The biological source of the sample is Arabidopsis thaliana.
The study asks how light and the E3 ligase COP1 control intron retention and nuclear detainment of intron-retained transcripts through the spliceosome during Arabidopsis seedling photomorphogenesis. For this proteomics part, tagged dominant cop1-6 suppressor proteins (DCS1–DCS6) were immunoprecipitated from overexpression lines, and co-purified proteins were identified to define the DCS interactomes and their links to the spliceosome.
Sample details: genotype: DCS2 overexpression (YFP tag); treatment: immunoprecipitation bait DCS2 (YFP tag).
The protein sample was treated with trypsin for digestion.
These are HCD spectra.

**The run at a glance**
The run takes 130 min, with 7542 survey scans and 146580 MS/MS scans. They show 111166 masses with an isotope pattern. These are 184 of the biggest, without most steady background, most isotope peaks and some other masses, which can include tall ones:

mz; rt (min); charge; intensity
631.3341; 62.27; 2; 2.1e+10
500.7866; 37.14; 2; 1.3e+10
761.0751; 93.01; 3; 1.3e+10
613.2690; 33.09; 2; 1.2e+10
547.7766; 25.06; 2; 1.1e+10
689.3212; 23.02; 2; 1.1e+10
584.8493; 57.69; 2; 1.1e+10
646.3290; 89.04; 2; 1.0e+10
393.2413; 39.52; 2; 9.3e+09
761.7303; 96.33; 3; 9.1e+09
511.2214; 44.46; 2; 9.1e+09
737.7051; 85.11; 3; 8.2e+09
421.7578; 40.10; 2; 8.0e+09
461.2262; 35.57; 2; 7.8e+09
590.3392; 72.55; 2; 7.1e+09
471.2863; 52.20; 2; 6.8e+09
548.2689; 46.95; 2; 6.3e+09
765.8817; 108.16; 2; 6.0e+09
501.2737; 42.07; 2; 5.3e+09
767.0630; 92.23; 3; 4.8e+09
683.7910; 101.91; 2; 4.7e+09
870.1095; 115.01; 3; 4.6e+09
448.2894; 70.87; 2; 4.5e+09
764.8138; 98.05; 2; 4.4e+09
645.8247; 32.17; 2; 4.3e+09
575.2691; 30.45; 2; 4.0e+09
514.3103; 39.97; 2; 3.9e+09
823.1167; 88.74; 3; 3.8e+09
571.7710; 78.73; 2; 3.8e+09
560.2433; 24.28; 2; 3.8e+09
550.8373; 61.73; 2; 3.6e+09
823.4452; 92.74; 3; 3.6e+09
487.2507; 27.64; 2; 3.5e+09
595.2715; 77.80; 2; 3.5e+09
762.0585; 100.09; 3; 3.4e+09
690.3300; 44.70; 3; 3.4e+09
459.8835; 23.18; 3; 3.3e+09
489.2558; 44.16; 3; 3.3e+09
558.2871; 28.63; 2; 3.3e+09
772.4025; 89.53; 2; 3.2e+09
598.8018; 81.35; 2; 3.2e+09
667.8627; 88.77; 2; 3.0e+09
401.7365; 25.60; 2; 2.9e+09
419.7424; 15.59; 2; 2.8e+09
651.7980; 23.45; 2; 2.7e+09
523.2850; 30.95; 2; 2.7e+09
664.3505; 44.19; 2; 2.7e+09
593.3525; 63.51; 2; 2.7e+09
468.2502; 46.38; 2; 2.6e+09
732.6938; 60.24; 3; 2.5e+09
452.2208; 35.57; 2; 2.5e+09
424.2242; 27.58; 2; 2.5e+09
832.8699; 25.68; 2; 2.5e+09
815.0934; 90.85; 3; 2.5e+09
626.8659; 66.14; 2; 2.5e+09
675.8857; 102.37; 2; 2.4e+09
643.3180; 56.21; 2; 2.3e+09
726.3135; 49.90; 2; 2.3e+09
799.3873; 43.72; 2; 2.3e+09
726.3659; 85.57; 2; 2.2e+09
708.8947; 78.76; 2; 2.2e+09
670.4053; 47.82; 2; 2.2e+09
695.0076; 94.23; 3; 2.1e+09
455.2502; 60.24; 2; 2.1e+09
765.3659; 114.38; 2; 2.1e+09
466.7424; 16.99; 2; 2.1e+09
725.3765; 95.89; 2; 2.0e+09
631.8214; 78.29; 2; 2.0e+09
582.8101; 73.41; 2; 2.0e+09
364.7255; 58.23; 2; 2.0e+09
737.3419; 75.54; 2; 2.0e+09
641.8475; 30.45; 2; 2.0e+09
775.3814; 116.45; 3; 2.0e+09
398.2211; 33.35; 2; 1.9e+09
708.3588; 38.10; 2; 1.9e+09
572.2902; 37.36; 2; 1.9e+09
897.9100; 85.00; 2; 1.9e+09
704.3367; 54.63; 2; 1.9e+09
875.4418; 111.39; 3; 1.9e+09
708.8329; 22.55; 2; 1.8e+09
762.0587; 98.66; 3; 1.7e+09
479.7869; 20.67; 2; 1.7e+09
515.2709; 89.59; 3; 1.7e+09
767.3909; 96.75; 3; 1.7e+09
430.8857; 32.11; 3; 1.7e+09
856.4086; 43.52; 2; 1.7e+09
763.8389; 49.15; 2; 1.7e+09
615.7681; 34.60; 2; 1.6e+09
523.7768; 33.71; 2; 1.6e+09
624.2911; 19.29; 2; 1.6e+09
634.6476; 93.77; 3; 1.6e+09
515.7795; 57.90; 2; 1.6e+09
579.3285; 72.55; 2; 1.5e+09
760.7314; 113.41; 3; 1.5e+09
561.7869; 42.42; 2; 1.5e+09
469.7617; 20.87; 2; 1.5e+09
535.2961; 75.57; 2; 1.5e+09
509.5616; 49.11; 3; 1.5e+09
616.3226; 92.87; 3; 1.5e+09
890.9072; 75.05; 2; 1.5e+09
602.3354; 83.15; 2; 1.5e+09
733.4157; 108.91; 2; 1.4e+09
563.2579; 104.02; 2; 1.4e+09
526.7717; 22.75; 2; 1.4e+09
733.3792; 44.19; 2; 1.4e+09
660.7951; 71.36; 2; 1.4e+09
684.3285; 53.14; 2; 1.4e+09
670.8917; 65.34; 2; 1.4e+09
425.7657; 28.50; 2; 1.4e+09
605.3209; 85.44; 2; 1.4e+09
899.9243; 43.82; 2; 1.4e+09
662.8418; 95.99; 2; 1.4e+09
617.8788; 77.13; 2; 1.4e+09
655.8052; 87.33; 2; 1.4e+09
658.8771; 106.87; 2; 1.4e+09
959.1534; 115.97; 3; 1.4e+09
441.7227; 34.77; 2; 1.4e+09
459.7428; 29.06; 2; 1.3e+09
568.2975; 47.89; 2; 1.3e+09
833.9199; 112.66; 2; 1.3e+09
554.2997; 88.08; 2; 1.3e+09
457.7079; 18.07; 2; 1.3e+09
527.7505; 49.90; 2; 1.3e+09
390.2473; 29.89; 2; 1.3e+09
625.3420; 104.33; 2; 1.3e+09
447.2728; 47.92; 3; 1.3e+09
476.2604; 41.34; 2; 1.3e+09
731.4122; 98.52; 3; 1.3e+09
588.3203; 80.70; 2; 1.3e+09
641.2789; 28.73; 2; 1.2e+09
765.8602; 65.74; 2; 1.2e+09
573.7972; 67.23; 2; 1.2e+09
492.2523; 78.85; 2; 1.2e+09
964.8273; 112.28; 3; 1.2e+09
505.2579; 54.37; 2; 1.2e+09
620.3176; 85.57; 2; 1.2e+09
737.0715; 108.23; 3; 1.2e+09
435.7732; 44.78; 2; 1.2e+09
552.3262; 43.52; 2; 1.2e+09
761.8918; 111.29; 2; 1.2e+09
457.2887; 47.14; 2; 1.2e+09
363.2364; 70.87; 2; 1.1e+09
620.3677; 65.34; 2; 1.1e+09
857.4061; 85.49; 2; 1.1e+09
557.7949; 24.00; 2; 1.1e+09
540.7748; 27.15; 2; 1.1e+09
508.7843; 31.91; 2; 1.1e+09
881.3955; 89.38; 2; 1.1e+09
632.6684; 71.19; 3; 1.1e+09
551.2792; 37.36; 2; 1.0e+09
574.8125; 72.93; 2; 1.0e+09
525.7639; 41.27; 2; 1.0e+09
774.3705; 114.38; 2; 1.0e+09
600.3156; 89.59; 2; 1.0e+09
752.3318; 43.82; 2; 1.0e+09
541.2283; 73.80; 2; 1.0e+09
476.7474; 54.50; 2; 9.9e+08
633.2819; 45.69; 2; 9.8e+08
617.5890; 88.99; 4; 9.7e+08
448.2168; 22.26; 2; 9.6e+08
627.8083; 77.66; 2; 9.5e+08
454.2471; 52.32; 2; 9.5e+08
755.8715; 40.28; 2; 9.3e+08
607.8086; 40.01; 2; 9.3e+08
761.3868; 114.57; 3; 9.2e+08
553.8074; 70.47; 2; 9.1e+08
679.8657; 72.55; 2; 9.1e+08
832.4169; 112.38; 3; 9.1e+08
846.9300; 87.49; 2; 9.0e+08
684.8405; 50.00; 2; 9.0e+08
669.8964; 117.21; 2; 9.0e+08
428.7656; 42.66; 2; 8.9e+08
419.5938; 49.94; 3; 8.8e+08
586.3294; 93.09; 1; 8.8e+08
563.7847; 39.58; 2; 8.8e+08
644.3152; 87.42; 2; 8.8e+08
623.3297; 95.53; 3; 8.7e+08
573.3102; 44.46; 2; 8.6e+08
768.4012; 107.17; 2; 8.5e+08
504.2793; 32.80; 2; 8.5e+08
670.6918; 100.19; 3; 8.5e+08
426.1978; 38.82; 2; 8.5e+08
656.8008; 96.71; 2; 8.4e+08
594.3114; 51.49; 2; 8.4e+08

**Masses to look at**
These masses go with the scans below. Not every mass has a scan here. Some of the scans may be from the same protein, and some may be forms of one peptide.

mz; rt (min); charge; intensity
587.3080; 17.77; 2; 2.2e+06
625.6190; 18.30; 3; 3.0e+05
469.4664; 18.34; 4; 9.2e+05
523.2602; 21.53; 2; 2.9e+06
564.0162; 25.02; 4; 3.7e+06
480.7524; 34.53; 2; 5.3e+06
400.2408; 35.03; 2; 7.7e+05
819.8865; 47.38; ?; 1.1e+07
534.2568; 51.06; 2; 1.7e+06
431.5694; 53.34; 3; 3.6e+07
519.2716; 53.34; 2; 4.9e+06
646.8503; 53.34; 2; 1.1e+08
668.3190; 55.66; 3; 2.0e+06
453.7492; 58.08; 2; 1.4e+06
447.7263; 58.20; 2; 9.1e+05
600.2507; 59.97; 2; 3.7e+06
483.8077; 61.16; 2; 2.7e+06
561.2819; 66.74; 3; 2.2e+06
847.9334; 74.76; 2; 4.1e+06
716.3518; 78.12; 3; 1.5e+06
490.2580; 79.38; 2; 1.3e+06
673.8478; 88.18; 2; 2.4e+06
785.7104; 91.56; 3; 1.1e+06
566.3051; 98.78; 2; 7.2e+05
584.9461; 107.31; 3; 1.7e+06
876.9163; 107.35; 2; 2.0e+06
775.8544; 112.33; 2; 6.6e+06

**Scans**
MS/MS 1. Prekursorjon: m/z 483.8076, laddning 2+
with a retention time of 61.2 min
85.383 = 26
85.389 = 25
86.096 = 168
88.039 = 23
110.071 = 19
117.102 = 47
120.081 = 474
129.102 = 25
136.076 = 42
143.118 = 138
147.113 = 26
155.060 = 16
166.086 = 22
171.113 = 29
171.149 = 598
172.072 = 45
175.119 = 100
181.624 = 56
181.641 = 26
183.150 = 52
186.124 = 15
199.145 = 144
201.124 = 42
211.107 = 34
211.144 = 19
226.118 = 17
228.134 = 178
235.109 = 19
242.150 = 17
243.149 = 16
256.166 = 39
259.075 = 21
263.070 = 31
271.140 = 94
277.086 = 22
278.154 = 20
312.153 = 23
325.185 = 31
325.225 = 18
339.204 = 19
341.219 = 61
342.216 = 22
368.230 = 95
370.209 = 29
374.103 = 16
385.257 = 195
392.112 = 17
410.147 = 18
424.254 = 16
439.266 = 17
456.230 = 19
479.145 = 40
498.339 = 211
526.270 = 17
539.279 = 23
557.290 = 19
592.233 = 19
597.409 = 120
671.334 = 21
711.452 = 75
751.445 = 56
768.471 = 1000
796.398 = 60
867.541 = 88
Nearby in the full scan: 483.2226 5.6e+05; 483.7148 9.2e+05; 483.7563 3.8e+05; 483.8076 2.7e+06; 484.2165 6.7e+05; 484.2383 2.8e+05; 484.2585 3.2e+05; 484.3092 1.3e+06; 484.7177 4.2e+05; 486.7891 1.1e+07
Putative peptide: VVGNVLPLR, 0.99
What each peak is:
86.10  imm. L/I
171.15  a2
172.07  internal GN
175.12  y1
183.15  internal LP-CO
199.15  b2
211.14  internal LP
256.17  b3
271.14  internal VGN
342.22  a4
368.23  y3-NH3
370.21  b4
385.26  y3
424.25  internal NVLP
498.34  y4
597.41  y5
711.45  y6
751.45  y7-NH3
768.47  y7
867.54  y8

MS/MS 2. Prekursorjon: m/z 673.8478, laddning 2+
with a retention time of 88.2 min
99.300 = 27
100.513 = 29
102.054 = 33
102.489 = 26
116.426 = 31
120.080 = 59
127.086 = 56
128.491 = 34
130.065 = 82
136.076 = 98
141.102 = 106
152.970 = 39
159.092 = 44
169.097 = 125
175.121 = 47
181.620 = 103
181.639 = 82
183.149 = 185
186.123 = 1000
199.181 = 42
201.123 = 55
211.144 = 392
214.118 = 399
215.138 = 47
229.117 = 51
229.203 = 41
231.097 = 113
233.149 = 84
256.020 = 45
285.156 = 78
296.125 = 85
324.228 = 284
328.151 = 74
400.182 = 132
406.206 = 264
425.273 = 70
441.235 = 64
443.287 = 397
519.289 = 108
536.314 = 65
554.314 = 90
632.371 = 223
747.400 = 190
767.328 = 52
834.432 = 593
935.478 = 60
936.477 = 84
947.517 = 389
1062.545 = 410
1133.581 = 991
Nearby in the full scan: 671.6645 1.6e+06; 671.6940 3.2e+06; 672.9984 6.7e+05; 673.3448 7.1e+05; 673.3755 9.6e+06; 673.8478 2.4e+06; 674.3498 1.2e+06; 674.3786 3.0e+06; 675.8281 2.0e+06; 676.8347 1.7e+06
Putative peptide: NVADLSDLISSGR, 0.99
What each peak is:
175.12  y1
186.12  a2
201.12  internal LS
214.12  b2
229.12  internal DL
285.16  b3
400.18  b4
406.21  y4
519.29  y5
632.37  y6
747.40  y7
834.43  y8
947.52  y9
1062.55  y10
1133.58  y11

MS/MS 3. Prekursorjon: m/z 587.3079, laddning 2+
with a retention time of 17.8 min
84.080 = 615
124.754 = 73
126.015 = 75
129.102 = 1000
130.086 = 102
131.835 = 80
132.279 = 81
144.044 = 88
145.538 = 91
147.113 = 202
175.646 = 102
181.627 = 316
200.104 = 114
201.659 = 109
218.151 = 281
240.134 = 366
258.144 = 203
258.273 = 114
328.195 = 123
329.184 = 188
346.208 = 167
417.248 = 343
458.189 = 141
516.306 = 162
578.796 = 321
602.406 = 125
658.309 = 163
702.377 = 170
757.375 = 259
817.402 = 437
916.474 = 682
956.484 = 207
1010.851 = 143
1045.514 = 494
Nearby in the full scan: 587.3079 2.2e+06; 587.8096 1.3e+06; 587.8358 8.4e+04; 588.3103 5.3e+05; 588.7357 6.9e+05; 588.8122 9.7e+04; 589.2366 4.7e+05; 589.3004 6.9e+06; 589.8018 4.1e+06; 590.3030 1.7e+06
Putative peptide: KEVDDAVAQAK, 0.99
What each peak is:
84.08  imm. K-NH3
129.10  y1-H2O
130.09  y1-NH3
147.11  y1
200.10  internal AQ
218.15  y2
240.13  b2-H2O
258.14  b2
328.20  y3-H2O
329.18  y3-NH3
346.21  y3
417.25  y4
516.31  y5
578.80  prec-NH3++
658.31  b6
702.38  y7
757.38  b7
817.40  y8
916.47  y9
956.48  b9
1045.51  y10

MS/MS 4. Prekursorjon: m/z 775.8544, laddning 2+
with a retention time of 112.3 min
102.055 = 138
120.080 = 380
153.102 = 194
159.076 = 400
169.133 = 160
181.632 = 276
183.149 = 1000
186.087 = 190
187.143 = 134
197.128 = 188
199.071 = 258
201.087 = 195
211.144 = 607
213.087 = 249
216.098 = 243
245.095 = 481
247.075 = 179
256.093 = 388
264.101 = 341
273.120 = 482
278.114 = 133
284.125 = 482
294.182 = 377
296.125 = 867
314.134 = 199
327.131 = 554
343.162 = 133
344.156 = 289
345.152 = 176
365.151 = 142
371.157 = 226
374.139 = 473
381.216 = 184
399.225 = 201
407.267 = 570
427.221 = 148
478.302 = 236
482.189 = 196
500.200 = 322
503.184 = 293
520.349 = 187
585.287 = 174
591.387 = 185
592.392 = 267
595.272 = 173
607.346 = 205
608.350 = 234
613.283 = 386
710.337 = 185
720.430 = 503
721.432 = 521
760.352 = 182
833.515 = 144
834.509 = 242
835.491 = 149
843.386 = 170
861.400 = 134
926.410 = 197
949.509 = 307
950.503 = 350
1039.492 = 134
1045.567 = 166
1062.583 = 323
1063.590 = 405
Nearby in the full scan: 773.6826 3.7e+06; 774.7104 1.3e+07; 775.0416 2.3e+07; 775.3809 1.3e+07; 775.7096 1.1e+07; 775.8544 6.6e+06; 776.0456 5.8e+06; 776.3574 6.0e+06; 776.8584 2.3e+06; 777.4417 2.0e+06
Putative peptide: ESPIPDASELFTNM, 0.99
What each peak is:
102.06  a1
120.08  imm. F
199.07  b2-H2O
247.08  y2-NH3
264.10  y2
296.13  b3-H2O
314.13  b3
365.15  y3
399.23  a4
427.22  b4
710.34  b7
926.41  b9
1039.49  b10

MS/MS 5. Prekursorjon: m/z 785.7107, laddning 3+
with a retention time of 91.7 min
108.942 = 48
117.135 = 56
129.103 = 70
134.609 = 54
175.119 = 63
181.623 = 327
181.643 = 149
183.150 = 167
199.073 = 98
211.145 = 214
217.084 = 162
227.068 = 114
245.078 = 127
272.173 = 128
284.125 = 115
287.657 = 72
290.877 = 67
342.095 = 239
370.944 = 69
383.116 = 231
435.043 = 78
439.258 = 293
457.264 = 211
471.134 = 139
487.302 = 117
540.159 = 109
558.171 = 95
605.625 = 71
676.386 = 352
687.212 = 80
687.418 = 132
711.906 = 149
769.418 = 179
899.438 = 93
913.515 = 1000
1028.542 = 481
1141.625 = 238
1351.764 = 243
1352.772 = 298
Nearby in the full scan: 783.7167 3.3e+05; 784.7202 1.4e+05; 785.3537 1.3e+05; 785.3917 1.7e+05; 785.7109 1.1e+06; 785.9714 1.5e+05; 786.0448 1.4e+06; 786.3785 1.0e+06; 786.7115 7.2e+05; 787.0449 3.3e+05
Putative peptide: EDDESEIDAPLLDPESLSKPR, 0.99
What each peak is:
175.12  y1
183.15  internal PL-CO
211.15  internal PL
217.08  a2
227.07  b2-H2O
245.08  b2
272.17  y2
284.13  internal DAP
342.10  b3-H2O
439.26  internal PLLD
457.26  y8++
471.13  b4-H2O
487.30  y4
558.17  b5-H2O
676.39  y12++
687.21  b6-H2O
687.42  y6
711.91  y13++
769.42  y14++
913.52  y8
1028.54  y9
1141.63  y10
1351.76  y12
1352.77  y12 M+1

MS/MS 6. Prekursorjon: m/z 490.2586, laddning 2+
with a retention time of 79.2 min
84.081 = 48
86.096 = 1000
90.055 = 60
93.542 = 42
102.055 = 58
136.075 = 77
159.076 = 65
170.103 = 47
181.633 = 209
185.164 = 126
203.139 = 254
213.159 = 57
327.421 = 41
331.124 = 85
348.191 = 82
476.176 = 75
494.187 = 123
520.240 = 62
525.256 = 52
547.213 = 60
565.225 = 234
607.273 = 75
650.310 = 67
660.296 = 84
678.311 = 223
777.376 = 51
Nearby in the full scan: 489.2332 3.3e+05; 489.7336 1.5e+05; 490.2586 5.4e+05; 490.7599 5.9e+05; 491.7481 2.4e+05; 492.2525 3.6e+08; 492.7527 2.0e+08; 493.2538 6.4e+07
Putative peptide: ASGDYAIVIA, 0.99
What each peak is:
86.10  imm. L/I
90.06  y1
136.08  imm. Y
159.08  b2
185.16  internal IV-CO
203.14  y2
213.16  internal IV
331.12  b4
348.19  internal YAI
476.18  b5-H2O
494.19  b5
547.21  b6-H2O
565.23  b6
650.31  a7
660.30  b7-H2O
678.31  b7
777.38  b8

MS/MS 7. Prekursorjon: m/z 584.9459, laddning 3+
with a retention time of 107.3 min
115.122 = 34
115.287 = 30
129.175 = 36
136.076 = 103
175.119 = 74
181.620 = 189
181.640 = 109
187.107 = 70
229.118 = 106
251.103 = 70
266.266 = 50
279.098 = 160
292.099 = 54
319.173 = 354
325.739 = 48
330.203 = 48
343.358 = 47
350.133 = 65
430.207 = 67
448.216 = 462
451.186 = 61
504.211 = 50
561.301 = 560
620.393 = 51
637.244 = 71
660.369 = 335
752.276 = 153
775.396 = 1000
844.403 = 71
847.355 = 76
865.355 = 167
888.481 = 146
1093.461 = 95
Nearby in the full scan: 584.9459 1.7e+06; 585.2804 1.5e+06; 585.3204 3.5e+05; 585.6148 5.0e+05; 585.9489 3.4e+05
Putative peptide: YDATADDLIDVIEGSR, 0.99
What each peak is:
136.08  imm. Y
175.12  y1
229.12  internal DL
251.10  a2
279.10  b2
319.17  y3
350.13  b3
430.21  y4-H2O
448.22  y4
451.19  b4
504.21  b5-H2O
561.30  y5
637.24  b6
660.37  y6
752.28  b7
775.40  y7
847.36  b8-H2O
865.36  b8
888.48  y8
1093.46  b10

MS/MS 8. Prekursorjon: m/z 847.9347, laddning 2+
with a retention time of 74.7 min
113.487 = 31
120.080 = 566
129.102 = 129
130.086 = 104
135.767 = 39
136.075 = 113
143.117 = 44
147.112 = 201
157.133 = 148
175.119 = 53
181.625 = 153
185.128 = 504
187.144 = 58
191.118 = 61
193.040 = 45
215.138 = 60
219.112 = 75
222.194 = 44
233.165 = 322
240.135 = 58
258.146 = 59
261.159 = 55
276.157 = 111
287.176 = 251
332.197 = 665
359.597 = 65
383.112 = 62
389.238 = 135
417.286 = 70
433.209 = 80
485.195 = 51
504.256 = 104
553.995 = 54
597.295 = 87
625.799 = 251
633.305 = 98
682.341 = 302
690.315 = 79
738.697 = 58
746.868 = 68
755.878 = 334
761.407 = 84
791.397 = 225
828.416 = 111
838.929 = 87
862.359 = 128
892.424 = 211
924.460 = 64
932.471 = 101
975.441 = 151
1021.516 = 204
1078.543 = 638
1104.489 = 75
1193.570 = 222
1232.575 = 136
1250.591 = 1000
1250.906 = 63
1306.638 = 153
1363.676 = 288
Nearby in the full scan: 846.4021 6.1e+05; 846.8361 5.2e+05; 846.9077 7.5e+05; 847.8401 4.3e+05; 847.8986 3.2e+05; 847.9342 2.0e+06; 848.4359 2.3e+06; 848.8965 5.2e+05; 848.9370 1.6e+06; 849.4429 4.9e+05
Putative peptide: IAFIGDGPYKEDLEK, 0.99
What each peak is:
120.08  imm. F
129.10  y1-H2O
130.09  y1-NH3
136.08  imm. Y
147.11  y1
157.13  a2
185.13  b2
191.12  internal AF-CO
219.11  internal AF
233.17  internal FI-CO
258.15  y2-H2O
261.16  internal FI
276.16  y2
332.20  b3
389.24  y3
433.21  internal FIGD
504.26  y4
597.30  y10++
625.80  y11++
633.31  y5
682.34  y12++
746.87  y13-H2O++
755.88  y13++
761.41  y6
791.40  y14++
838.93  prec-H2O++
924.46  y7
1021.52  y8
1078.54  y9
1193.57  y10
1232.58  y11-H2O
1250.59  y11
1306.64  b12
1363.68  y12

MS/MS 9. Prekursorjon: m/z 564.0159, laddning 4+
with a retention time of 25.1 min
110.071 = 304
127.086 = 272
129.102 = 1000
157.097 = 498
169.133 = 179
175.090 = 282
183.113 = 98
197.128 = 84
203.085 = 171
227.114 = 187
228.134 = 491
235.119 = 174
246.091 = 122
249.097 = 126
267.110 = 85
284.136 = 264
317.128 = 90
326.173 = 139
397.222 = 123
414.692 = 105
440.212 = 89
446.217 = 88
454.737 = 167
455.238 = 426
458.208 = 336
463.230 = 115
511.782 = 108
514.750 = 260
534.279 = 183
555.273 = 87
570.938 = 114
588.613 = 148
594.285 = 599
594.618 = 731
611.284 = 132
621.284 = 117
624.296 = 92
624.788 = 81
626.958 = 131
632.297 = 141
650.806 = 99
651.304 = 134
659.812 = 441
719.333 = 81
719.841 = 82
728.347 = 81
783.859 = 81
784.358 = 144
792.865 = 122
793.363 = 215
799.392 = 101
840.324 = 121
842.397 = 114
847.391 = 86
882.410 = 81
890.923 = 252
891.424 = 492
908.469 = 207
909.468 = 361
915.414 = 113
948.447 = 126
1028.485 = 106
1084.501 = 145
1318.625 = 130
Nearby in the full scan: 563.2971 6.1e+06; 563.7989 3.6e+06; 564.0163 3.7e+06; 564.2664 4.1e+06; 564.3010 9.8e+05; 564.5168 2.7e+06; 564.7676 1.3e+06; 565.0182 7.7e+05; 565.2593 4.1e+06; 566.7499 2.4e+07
Putative peptide: GVAMNPVEHPHGGGNHQHIGHA, 0.99
What each peak is:
110.07  imm. H
129.10  a2
157.10  b2
169.13  internal PV-CO
175.09  internal AM-CO
197.13  internal PV
203.09  internal AM
227.11  y2
228.13  b3
235.12  internal HP
246.09  internal MN
249.10  internal EH-H2O
267.11  internal EH
284.14  y3
317.13  internal AMN
326.17  internal PVE
397.22  y4
440.21  y13+++
463.23  internal PVEH
534.28  y5
594.29  y17+++
594.62  y17+++ M+1
611.28  y12++
632.30  y18+++
651.30  y13-NH3++
659.81  y13++
728.35  y14++
783.86  y15-H2O++
784.36  y15-NH3++
792.87  y15++
793.36  y15++ M+1
799.39  y7
842.40  y16++
882.41  y17-NH3++
890.92  y17++
891.42  y17++ M+1
1084.50  y11
1318.63  y13

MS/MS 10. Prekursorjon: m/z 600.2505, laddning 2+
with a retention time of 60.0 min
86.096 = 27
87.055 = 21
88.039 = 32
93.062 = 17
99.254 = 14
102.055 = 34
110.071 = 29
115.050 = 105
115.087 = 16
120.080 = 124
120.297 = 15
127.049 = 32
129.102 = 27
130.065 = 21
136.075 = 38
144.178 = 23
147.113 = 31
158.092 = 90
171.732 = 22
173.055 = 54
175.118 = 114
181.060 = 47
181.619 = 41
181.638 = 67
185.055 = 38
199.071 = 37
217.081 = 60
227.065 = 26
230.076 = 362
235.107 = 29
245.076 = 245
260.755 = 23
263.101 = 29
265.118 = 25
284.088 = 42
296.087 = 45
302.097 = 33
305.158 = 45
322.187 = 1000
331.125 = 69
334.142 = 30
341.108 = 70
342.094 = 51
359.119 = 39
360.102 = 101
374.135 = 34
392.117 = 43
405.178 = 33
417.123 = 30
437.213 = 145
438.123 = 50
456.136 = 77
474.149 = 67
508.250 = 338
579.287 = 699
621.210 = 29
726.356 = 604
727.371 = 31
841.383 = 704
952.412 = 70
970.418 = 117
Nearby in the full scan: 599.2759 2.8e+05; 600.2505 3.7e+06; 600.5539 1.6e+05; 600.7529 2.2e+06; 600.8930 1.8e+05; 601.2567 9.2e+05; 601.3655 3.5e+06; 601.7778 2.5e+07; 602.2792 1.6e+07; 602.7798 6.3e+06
Putative peptide: GGDEDFAADFR, 0.99
What each peak is:
87.06  a2
88.04  imm. D
102.06  imm. E
115.05  b2
120.08  imm. F
158.09  y1-NH3
173.06  internal GD
175.12  y1
217.08  internal DE-CO
227.07  internal DE-H2O
230.08  b3
235.11  internal DF-CO
245.08  internal DE
263.10  internal DF
284.09  internal GDE-H2O
302.10  internal GDE
305.16  y2-NH3
322.19  y2
331.13  a4
341.11  b4-H2O
342.09  internal DED-H2O
359.12  b4
360.10  internal DED
405.18  internal DFAA
417.12  internal GDED
437.21  y3
456.14  b5-H2O
474.15  b5
508.25  y4
579.29  y5
621.21  b6
726.36  y6
841.38  y7
952.41  y8-H2O
970.42  y8

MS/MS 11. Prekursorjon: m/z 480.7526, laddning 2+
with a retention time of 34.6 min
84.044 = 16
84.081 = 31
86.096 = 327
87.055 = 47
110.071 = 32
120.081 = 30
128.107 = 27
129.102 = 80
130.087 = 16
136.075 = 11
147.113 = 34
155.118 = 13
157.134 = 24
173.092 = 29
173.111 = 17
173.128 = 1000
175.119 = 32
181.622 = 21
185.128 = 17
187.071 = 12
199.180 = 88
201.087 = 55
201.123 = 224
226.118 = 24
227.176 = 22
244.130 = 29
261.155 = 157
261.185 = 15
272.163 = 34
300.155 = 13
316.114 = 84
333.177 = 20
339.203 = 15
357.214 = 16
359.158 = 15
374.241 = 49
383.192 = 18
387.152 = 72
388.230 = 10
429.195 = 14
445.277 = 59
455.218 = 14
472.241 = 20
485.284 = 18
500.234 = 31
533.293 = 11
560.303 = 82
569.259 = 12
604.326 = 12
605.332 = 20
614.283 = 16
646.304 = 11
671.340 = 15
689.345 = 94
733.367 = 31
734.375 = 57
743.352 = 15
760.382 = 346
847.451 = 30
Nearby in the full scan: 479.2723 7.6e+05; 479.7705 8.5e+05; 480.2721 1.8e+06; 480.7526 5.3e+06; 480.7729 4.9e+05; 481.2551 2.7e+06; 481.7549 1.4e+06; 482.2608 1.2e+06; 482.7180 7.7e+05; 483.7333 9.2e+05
Putative peptide: SLAEDALNK, 0.99
What each peak is:
84.04  imm. E-H2O
84.08  imm. K-NH3
86.10  imm. L/I
87.06  imm. N
129.10  y1-H2O
130.09  y1-NH3
147.11  y1
157.13  internal LA-CO
173.09  internal AE-CO
173.13  a2
185.13  internal LA
187.07  internal DA
201.09  internal AE
201.12  b2
244.13  y2-NH3
261.16  y2
272.16  b3
300.16  internal DAL
316.11  internal AED
357.21  y3-NH3
374.24  y3
383.19  b4-H2O
387.15  internal AEDA
429.20  internal LAED
445.28  y4
472.24  prec-NH3++
560.30  y5
569.26  b6-H2O
671.34  y6-H2O
689.35  y6
743.35  y7-NH3
760.38  y7

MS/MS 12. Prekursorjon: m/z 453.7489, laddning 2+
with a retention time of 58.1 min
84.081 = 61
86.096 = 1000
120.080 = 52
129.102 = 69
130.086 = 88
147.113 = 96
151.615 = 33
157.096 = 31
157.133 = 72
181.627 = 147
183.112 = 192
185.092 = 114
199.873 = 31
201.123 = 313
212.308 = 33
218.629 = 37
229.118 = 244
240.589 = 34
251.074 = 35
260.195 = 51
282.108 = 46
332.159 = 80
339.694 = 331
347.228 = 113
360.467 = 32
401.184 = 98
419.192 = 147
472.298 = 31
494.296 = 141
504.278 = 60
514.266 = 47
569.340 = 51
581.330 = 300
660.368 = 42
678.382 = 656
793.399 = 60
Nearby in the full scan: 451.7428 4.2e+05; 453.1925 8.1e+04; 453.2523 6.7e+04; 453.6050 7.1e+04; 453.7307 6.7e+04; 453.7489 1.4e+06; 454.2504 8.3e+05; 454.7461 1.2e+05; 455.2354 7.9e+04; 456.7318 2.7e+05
Putative peptide: IDPSFSLK, 0.99
What each peak is:
84.08  imm. K-NH3
86.10  imm. L/I
120.08  imm. F
129.10  y1-H2O
130.09  y1-NH3
147.11  y1
157.10  internal PS-CO
185.09  internal PS
201.12  a2
229.12  b2
260.20  y2
332.16  internal PSF
339.69  y6++
347.23  y3
419.19  internal PSFS
494.30  y4
581.33  y5
660.37  y6-H2O
678.38  y6

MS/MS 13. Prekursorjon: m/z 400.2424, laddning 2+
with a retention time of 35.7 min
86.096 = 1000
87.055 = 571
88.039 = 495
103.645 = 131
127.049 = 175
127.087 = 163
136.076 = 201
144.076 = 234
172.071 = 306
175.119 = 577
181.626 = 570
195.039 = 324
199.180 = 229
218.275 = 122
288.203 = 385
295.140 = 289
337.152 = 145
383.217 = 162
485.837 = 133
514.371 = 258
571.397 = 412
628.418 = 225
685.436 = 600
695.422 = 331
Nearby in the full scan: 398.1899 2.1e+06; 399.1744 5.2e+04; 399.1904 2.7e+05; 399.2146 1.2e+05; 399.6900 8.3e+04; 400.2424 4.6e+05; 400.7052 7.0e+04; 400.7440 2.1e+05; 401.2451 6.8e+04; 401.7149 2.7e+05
Putative peptide: NGGGLLIR, 0.99
What each peak is:
86.10  imm. L/I
87.06  a1
144.08  a2
172.07  b2
175.12  y1
288.20  y2
514.37  y4
571.40  y5
628.42  y6
685.44  y7

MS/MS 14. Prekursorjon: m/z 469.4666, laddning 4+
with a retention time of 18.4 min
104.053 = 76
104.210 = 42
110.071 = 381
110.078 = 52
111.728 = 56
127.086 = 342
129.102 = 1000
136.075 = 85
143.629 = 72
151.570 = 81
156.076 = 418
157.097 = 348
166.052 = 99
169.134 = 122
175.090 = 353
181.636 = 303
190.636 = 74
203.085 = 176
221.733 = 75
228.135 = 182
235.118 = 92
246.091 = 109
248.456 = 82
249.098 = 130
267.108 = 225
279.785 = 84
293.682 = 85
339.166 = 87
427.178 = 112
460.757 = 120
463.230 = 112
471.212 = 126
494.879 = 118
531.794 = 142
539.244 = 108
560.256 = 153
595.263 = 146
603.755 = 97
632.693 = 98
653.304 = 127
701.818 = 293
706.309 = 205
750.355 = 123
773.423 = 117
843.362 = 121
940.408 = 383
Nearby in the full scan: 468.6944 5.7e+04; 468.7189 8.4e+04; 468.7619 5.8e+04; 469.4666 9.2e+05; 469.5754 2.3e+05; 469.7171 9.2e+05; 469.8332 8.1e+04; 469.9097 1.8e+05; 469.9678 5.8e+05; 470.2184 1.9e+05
Compared with scan 9, this peptide measures about 378.20 Da lighter. The peaks in common include that scan's b2 and b3. Moved by the same mass, divided by the ion's charge: that scan's y5 to 156.08 (y1 here), y11 to 706.31 (y7 here), y13 to 940.41 (y9 here), y14++ to 539.24 (y10++ here), y15++ to 603.76 (y11++ here).
Putative peptide: GVAMNPVEHPHGGGNHQH, 0.99
What each peak is:
104.05  imm. M
110.07  imm. H
129.10  a2
156.08  y1
157.10  b2
175.09  internal AM-CO
203.09  internal AM
228.14  b3
235.12  internal HP
246.09  internal MN
267.11  y2-NH3
463.23  internal PVEH
539.24  y10++
603.76  y11++
653.30  y12++
701.82  y13++
706.31  y7
843.36  y8
940.41  y9

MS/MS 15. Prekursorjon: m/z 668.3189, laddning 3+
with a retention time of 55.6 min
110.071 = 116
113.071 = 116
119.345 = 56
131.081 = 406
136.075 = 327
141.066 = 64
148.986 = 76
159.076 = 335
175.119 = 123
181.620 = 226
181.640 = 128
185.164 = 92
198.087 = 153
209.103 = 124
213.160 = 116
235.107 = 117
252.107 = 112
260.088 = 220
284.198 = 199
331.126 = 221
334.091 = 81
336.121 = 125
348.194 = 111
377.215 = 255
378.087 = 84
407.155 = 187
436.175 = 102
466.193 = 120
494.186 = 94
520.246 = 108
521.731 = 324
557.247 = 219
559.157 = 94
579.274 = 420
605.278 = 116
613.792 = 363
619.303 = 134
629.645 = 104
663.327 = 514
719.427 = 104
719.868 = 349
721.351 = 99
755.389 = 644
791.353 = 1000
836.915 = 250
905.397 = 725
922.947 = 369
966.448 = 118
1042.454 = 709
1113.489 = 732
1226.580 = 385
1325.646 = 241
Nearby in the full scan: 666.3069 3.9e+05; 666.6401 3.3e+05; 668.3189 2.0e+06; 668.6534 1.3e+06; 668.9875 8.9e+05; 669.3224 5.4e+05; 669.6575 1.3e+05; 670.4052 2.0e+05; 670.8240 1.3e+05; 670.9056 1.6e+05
Relative to scan 6, the neutral mass is about 1023.43 Da heavier. The peaks in common include that scan's b2, b4 and b5. Moved by the same mass: that scan's y1 to 1113.49 (y10 here), y2 to 1226.58 (y11 here).
Putative peptide: ASGDYAIVIAHNPDSDTTR, 0.99
What each peak is:
110.07  imm. H
131.08  a2
136.08  imm. Y
141.07  b2-H2O
159.08  b2
175.12  y1
185.16  internal IV-CO
198.09  b3-H2O
209.10  internal AH
213.16  internal IV
235.11  internal YA
252.11  internal HN
260.09  internal SGD
284.20  internal AIV
331.13  b4
336.12  internal GDY
348.19  internal YAI
377.22  y3
407.16  internal GDYA
466.19  a5
494.19  b5
521.73  y9++
557.25  y10++
579.27  y5
605.28  y11-NH3++
613.79  y11++
663.33  y12++
719.87  y13++
755.39  y14++
791.35  y7
836.92  y15++
905.40  y8
922.95  y17++
966.45  y18++
1042.45  y9
1113.49  y10
1226.58  y11
1325.65  y12

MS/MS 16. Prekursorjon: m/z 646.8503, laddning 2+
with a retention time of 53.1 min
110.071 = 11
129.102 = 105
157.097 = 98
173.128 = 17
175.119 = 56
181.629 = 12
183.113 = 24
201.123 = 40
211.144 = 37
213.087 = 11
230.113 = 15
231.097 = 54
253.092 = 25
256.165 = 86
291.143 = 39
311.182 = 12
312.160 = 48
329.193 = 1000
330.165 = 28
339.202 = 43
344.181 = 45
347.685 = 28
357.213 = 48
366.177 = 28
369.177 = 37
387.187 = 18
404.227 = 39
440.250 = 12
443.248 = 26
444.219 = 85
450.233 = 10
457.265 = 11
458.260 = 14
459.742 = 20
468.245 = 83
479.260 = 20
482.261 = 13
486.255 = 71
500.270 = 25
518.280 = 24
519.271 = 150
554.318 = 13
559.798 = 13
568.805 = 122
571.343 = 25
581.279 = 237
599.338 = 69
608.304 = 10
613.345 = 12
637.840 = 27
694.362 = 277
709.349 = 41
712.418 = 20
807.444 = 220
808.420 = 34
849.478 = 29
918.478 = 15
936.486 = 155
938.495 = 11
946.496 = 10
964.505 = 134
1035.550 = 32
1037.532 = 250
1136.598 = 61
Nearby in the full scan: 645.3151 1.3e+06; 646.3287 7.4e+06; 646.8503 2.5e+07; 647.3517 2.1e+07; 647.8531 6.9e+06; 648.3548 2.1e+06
Putative peptide: GVVTEIIHDPGR, 0.99
What each peak is:
110.07  imm. H
129.10  a2
157.10  b2
173.13  internal VT-CO
175.12  y1
183.11  internal VT-H2O
201.12  internal VT
213.09  internal DP
231.10  internal TE
253.09  internal HD
256.17  b3
311.18  y3-H2O
329.19  y3
330.17  internal VTE
339.20  b4-H2O
344.18  internal TEI
347.69  y6++
357.21  b4
366.18  internal IHD
404.23  y7++
443.25  internal VTEI
444.22  y4
457.27  internal TEII
458.26  a5
459.74  y8-H2O++
468.25  b5-H2O
479.26  internal IIHD
486.26  b5
519.27  y9++
559.80  b11++
568.81  y10++
571.34  a6
581.28  y5
599.34  b6
637.84  prec-H2O++
694.36  y6
712.42  b7
807.44  y7
849.48  b8
918.48  y8-H2O
936.49  y8
946.50  b9-H2O
964.51  b9
1037.53  y9
1136.60  y10

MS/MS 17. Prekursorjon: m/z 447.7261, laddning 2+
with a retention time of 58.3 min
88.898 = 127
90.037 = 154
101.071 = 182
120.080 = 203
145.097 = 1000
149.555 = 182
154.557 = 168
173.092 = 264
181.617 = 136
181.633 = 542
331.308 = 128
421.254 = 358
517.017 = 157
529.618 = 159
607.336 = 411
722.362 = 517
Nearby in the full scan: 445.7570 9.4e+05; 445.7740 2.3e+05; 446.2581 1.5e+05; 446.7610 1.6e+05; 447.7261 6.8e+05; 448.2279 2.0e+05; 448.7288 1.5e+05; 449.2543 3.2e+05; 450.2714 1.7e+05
Putative peptide: TADWFVR, 0.90
What each peak is:
120.08  imm. F
145.10  a2
173.09  b2
421.25  y3
607.34  y4
722.36  y5

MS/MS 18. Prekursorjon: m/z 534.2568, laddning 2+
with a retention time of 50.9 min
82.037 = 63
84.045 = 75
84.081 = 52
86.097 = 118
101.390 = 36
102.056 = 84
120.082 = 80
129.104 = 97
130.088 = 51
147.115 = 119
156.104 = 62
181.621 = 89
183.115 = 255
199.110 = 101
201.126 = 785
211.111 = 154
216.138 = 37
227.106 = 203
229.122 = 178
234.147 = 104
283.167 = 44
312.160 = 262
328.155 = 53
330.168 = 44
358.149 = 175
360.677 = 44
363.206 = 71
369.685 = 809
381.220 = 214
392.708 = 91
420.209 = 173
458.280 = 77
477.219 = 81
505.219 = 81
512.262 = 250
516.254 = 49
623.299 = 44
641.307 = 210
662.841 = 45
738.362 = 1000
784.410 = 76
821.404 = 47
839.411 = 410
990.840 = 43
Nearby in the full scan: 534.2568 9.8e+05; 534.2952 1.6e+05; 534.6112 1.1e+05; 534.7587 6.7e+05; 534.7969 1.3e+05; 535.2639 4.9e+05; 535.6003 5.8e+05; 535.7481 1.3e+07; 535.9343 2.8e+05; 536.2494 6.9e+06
Putative peptide: EVTPEMFSK, 0.99
What each peak is:
84.05  imm. E-H2O
84.08  imm. K-NH3
102.06  a1
120.08  imm. F
129.10  y1-H2O
130.09  y1-NH3
147.12  y1
199.11  internal TP
201.13  a2
211.11  b2-H2O
216.14  y2-H2O
227.11  internal PE
229.12  b2
234.15  y2
312.16  b3-H2O
328.16  internal TPE
330.17  b3
358.15  internal PEM
360.68  y6-H2O++
363.21  y3-H2O
369.69  y6++
381.22  y3
420.21  y7++
505.22  internal PEMF
512.26  y4
623.30  y5-H2O
641.31  y5
738.36  y6
821.40  y7-H2O
839.41  y7

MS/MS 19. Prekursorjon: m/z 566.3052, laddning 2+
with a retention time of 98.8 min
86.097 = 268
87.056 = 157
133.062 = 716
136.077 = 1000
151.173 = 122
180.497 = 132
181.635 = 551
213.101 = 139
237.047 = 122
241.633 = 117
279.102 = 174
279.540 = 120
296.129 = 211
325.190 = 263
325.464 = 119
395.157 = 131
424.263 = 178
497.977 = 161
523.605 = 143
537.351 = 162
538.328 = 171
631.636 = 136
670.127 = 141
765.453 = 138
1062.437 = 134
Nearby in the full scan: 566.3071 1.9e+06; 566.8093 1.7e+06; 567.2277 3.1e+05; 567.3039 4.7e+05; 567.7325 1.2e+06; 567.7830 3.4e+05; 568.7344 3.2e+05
Putative peptide: NPIVLDLAYN, 0.99
What each peak is:
86.10  imm. L/I
87.06  a1
133.06  y1
136.08  imm. Y
279.10  y2-NH3
296.13  y2
325.19  b3
424.26  b4
537.35  b5
538.33  internal PIVLD
765.45  b7

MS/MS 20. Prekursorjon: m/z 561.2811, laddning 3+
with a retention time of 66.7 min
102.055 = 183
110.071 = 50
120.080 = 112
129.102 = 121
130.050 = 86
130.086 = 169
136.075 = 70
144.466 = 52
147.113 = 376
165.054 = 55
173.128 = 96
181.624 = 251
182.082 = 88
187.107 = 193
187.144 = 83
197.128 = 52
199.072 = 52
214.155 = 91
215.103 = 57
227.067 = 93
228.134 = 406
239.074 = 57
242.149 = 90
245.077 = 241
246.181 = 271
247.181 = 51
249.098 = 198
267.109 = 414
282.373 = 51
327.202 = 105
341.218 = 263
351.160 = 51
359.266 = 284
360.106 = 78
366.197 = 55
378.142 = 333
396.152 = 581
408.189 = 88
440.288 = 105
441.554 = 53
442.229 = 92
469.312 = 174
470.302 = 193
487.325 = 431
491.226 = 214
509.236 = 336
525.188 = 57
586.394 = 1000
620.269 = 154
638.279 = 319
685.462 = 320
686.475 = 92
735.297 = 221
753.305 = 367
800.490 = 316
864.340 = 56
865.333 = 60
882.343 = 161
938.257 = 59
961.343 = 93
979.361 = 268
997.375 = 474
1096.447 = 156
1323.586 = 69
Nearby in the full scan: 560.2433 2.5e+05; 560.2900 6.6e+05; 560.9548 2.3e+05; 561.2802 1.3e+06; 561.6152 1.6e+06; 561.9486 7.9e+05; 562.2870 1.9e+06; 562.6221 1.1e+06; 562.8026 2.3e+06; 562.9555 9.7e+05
Putative peptide: EHELEDEDVVQIVK, 0.99
What each peak is:
102.06  a1
110.07  imm. H
129.10  y1-H2O
130.09  y1-NH3
147.11  y1
187.11  internal DV-CO
214.16  internal QI-CO
215.10  internal DV
227.07  internal ED-H2O
228.13  internal VQ
242.15  internal QI
245.08  internal ED
246.18  y2
249.10  b2-H2O
267.11  b2
327.20  internal VVQ
341.22  internal VQI
359.27  y3
360.11  internal DED
378.14  b3-H2O
396.15  b3
440.29  internal VVQI
442.23  internal DVVQ
469.31  y4-H2O
470.30  y4-NH3
487.33  y4
491.23  b4-H2O
509.24  b4
586.39  y5
620.27  b5-H2O
638.28  b5
685.46  y6
735.30  b6-H2O
753.31  b6
800.49  y7
864.34  b7-H2O
882.34  b7
979.36  b8-H2O
997.38  b8
1096.45  b9

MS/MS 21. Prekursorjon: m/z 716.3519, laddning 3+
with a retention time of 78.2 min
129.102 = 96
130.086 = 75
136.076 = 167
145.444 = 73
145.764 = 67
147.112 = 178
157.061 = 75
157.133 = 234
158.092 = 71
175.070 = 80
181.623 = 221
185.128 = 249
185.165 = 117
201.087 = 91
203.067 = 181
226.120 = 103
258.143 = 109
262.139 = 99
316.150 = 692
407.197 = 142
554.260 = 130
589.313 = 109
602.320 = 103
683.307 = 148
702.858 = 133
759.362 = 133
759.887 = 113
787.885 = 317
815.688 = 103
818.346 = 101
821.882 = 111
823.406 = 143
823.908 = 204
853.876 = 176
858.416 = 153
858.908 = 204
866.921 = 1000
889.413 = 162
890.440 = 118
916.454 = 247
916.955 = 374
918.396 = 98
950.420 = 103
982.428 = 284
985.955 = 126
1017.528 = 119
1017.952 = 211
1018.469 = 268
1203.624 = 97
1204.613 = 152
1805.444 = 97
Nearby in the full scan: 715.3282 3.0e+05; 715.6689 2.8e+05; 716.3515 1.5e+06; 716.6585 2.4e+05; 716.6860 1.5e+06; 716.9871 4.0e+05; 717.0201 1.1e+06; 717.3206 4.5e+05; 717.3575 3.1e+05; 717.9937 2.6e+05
Putative peptide: SDLVSAGNAESVKDDLNGLDK, 0.99
What each peak is:
129.10  y1-H2O
130.09  y1-NH3
147.11  y1
175.07  a2
201.09  internal AE
203.07  b2
258.14  internal VSA
262.14  y2
316.15  b3
602.32  y11++
787.89  y15++
823.41  y16++
823.91  y16++ M+1
858.42  b17++
866.92  y17++
916.45  y18++
916.96  y18++ M+1
1017.53  y9
1203.62  y11

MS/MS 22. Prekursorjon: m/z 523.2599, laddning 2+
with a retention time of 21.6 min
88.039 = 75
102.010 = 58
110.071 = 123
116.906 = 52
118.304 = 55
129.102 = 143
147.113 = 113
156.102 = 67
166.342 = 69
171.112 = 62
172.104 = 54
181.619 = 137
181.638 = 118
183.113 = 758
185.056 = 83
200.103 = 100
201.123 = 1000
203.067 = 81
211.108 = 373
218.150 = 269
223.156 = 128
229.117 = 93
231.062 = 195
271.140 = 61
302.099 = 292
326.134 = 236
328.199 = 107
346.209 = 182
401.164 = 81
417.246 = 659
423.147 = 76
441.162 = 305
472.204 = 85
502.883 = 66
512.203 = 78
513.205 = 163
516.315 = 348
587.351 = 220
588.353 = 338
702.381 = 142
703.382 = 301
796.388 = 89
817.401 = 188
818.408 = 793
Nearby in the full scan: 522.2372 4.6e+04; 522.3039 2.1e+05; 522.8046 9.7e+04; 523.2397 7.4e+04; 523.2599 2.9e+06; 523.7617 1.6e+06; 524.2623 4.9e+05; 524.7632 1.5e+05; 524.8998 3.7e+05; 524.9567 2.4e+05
Compared with scan 3, this peptide measures about 128.10 Da lighter. Shared peaks include that scan's y1, y2, y3, y4, y5, y7 and y8.
Putative peptide: EVDDAVAQAK, 0.99
What each peak is:
88.04  imm. D
129.10  y1-H2O
147.11  y1
171.11  internal AV
200.10  internal AQ
201.12  a2
203.07  internal DD-CO
211.11  b2-H2O
218.15  y2
229.12  b2
231.06  internal DD
271.14  internal AQA
302.10  internal DDA
326.13  b3-H2O
328.20  y3-H2O
346.21  y3
401.16  internal VDDA
417.25  y4
441.16  b4-H2O
512.20  b5-H2O
516.32  y5
587.35  y6
702.38  y7
817.40  y8

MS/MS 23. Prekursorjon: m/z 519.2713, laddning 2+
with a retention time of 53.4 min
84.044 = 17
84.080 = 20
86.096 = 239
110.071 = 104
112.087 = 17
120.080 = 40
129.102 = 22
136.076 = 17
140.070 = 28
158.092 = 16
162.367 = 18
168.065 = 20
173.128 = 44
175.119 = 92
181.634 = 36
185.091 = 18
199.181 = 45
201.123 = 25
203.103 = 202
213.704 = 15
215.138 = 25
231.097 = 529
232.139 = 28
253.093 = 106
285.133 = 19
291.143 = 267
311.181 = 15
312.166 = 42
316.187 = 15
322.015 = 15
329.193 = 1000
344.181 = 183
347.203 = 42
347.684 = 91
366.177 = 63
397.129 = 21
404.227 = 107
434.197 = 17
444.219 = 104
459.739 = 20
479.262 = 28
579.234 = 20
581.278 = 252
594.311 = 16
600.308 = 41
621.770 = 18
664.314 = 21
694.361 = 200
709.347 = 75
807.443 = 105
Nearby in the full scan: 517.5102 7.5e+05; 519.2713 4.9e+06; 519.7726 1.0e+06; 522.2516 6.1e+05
Relative to scan 16, the neutral mass is about 255.16 Da lighter. The two peak together, so the shorter may have broken off the longer in the ion source. Recurring here: scan 16's y1, y3, y4, y5, y6, y6++, y7 and y7++. Shifted by that mass: scan 16's b5 to 231.10 (b2 here), b6 to 344.18 (b3 here), b9 to 709.35 (b6 here).
Putative peptide: TEIIHDPGR, 0.99
What each peak is:
84.04  imm. E-H2O
86.10  imm. L/I
110.07  imm. H
112.09  imm. R-NH3
158.09  y1-NH3
175.12  y1
203.10  a2
231.10  b2
232.14  y2
253.09  internal HD
291.14  y5++
311.18  y3-H2O
312.17  y3-NH3
316.19  a3
329.19  y3
344.18  b3
347.68  y6++
366.18  internal IHD
404.23  y7++
444.22  y4
459.74  y8-H2O++
479.26  internal IIHD
581.28  y5
694.36  y6
709.35  b6
807.44  y7

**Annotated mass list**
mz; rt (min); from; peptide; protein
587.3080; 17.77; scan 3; KEVDDAVAQAK; IAR4
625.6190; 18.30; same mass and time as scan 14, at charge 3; GVAMNPVEHPHGGGNHQH; RPL8A (or a close relative)
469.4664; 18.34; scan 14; GVAMNPVEHPHGGGNHQH; RPL8A (or a close relative)
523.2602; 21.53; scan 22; EVDDAVAQAK; IAR4
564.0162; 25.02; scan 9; GVAMNPVEHPHGGGNHQHIGHA; RPL8A (or a close relative)
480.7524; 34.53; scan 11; SLAEDALNK; Signal recognition particle subunit SRP68 (A0A654GEA1)
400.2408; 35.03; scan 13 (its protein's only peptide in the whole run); NGGGLLIR; hypothetical protein (A0A7G2ES73) (rests on one peptide)
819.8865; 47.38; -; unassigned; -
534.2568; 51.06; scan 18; EVTPEMFSK; PVA11
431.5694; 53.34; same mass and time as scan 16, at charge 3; GVVTEIIHDPGR; RPL8A (or a close relative)
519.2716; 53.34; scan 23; TEIIHDPGR; RPL8A (or a close relative)
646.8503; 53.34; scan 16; GVVTEIIHDPGR; RPL8A (or a close relative)
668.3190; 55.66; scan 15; ASGDYAIVIAHNPDSDTTR; RPL8A
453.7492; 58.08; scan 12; IDPSFSLK; PA200
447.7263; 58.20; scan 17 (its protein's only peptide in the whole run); TADWFVR; NAGS1 (or a close relative) (rests on one peptide)
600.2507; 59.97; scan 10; GGDEDFAADFR; PA200
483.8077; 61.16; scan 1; VVGNVLPLR; RPL8A (or a close relative)
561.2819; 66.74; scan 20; EHELEDEDVVQIVK; DRG3
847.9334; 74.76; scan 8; IAFIGDGPYKEDLEK; SQD2
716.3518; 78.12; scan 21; SDLVSAGNAESVKDDLNGLDK; Signal recognition particle subunit SRP68 (A0A654GEA1)
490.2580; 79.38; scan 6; ASGDYAIVIA; RPL8A (or a close relative)
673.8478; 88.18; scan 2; NVADLSDLISSGR; Signal recognition particle subunit SRP68 (A0A654GEA1)
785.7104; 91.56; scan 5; EDDESEIDAPLLDPESLSKPR; SQD2
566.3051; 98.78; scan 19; NPIVLDLAYN; Signal recognition particle subunit SRP68 (A0A654GEA1)
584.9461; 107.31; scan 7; YDATADDLIDVIEGSR; DRG3
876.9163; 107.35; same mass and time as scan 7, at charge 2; YDATADDLIDVIEGSR; DRG3
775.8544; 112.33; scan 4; ESPIPDASELFTNM; IAR4

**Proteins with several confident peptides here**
- Scans 1, 6, 9, 14, 15, 16 and 23: 7 peptides of Large ribosomal subunit protein uL2z (RPL8A, P46286). These scans cover residues 43-54, 97-105, 129-147 and 201-222 of its 258 residues. 6 of the peptides could also come from a close relative.
- Scans 2, 11, 19 and 21: 4 peptides of Signal recognition particle subunit SRP68 (At5g61970, A0A654GEA1). These scans cover residues 328-348, 400-412, 462-470 and 570-579 of its 605 residues.
- Scans 3, 4 and 22: 3 peptides of Pyruvate dehydrogenase E1 component subunit alpha-2, mitochondrial (IAR4, Q8H1Y0). These scans cover residues 347-371 of its 393 residues.
- Scans 5 and 8: 2 peptides of Sulfoquinovosyl transferase SQD2 (SQD2, Q8S4F6). These scans cover residues 84-104 and 338-352 of its 510 residues.
- Scans 7 and 20: 2 peptides of Developmentally-regulated G-protein 3 (DRG3, Q9SVA6). These scans cover residues 224-239 and 354-367 of its 369 residues.
- Scans 10 and 12: 2 peptides of Proteasome activator subunit 4 (PA200, F4JC97). These scans cover residues 1149-1156 and 1689-1699 of its 1811 residues.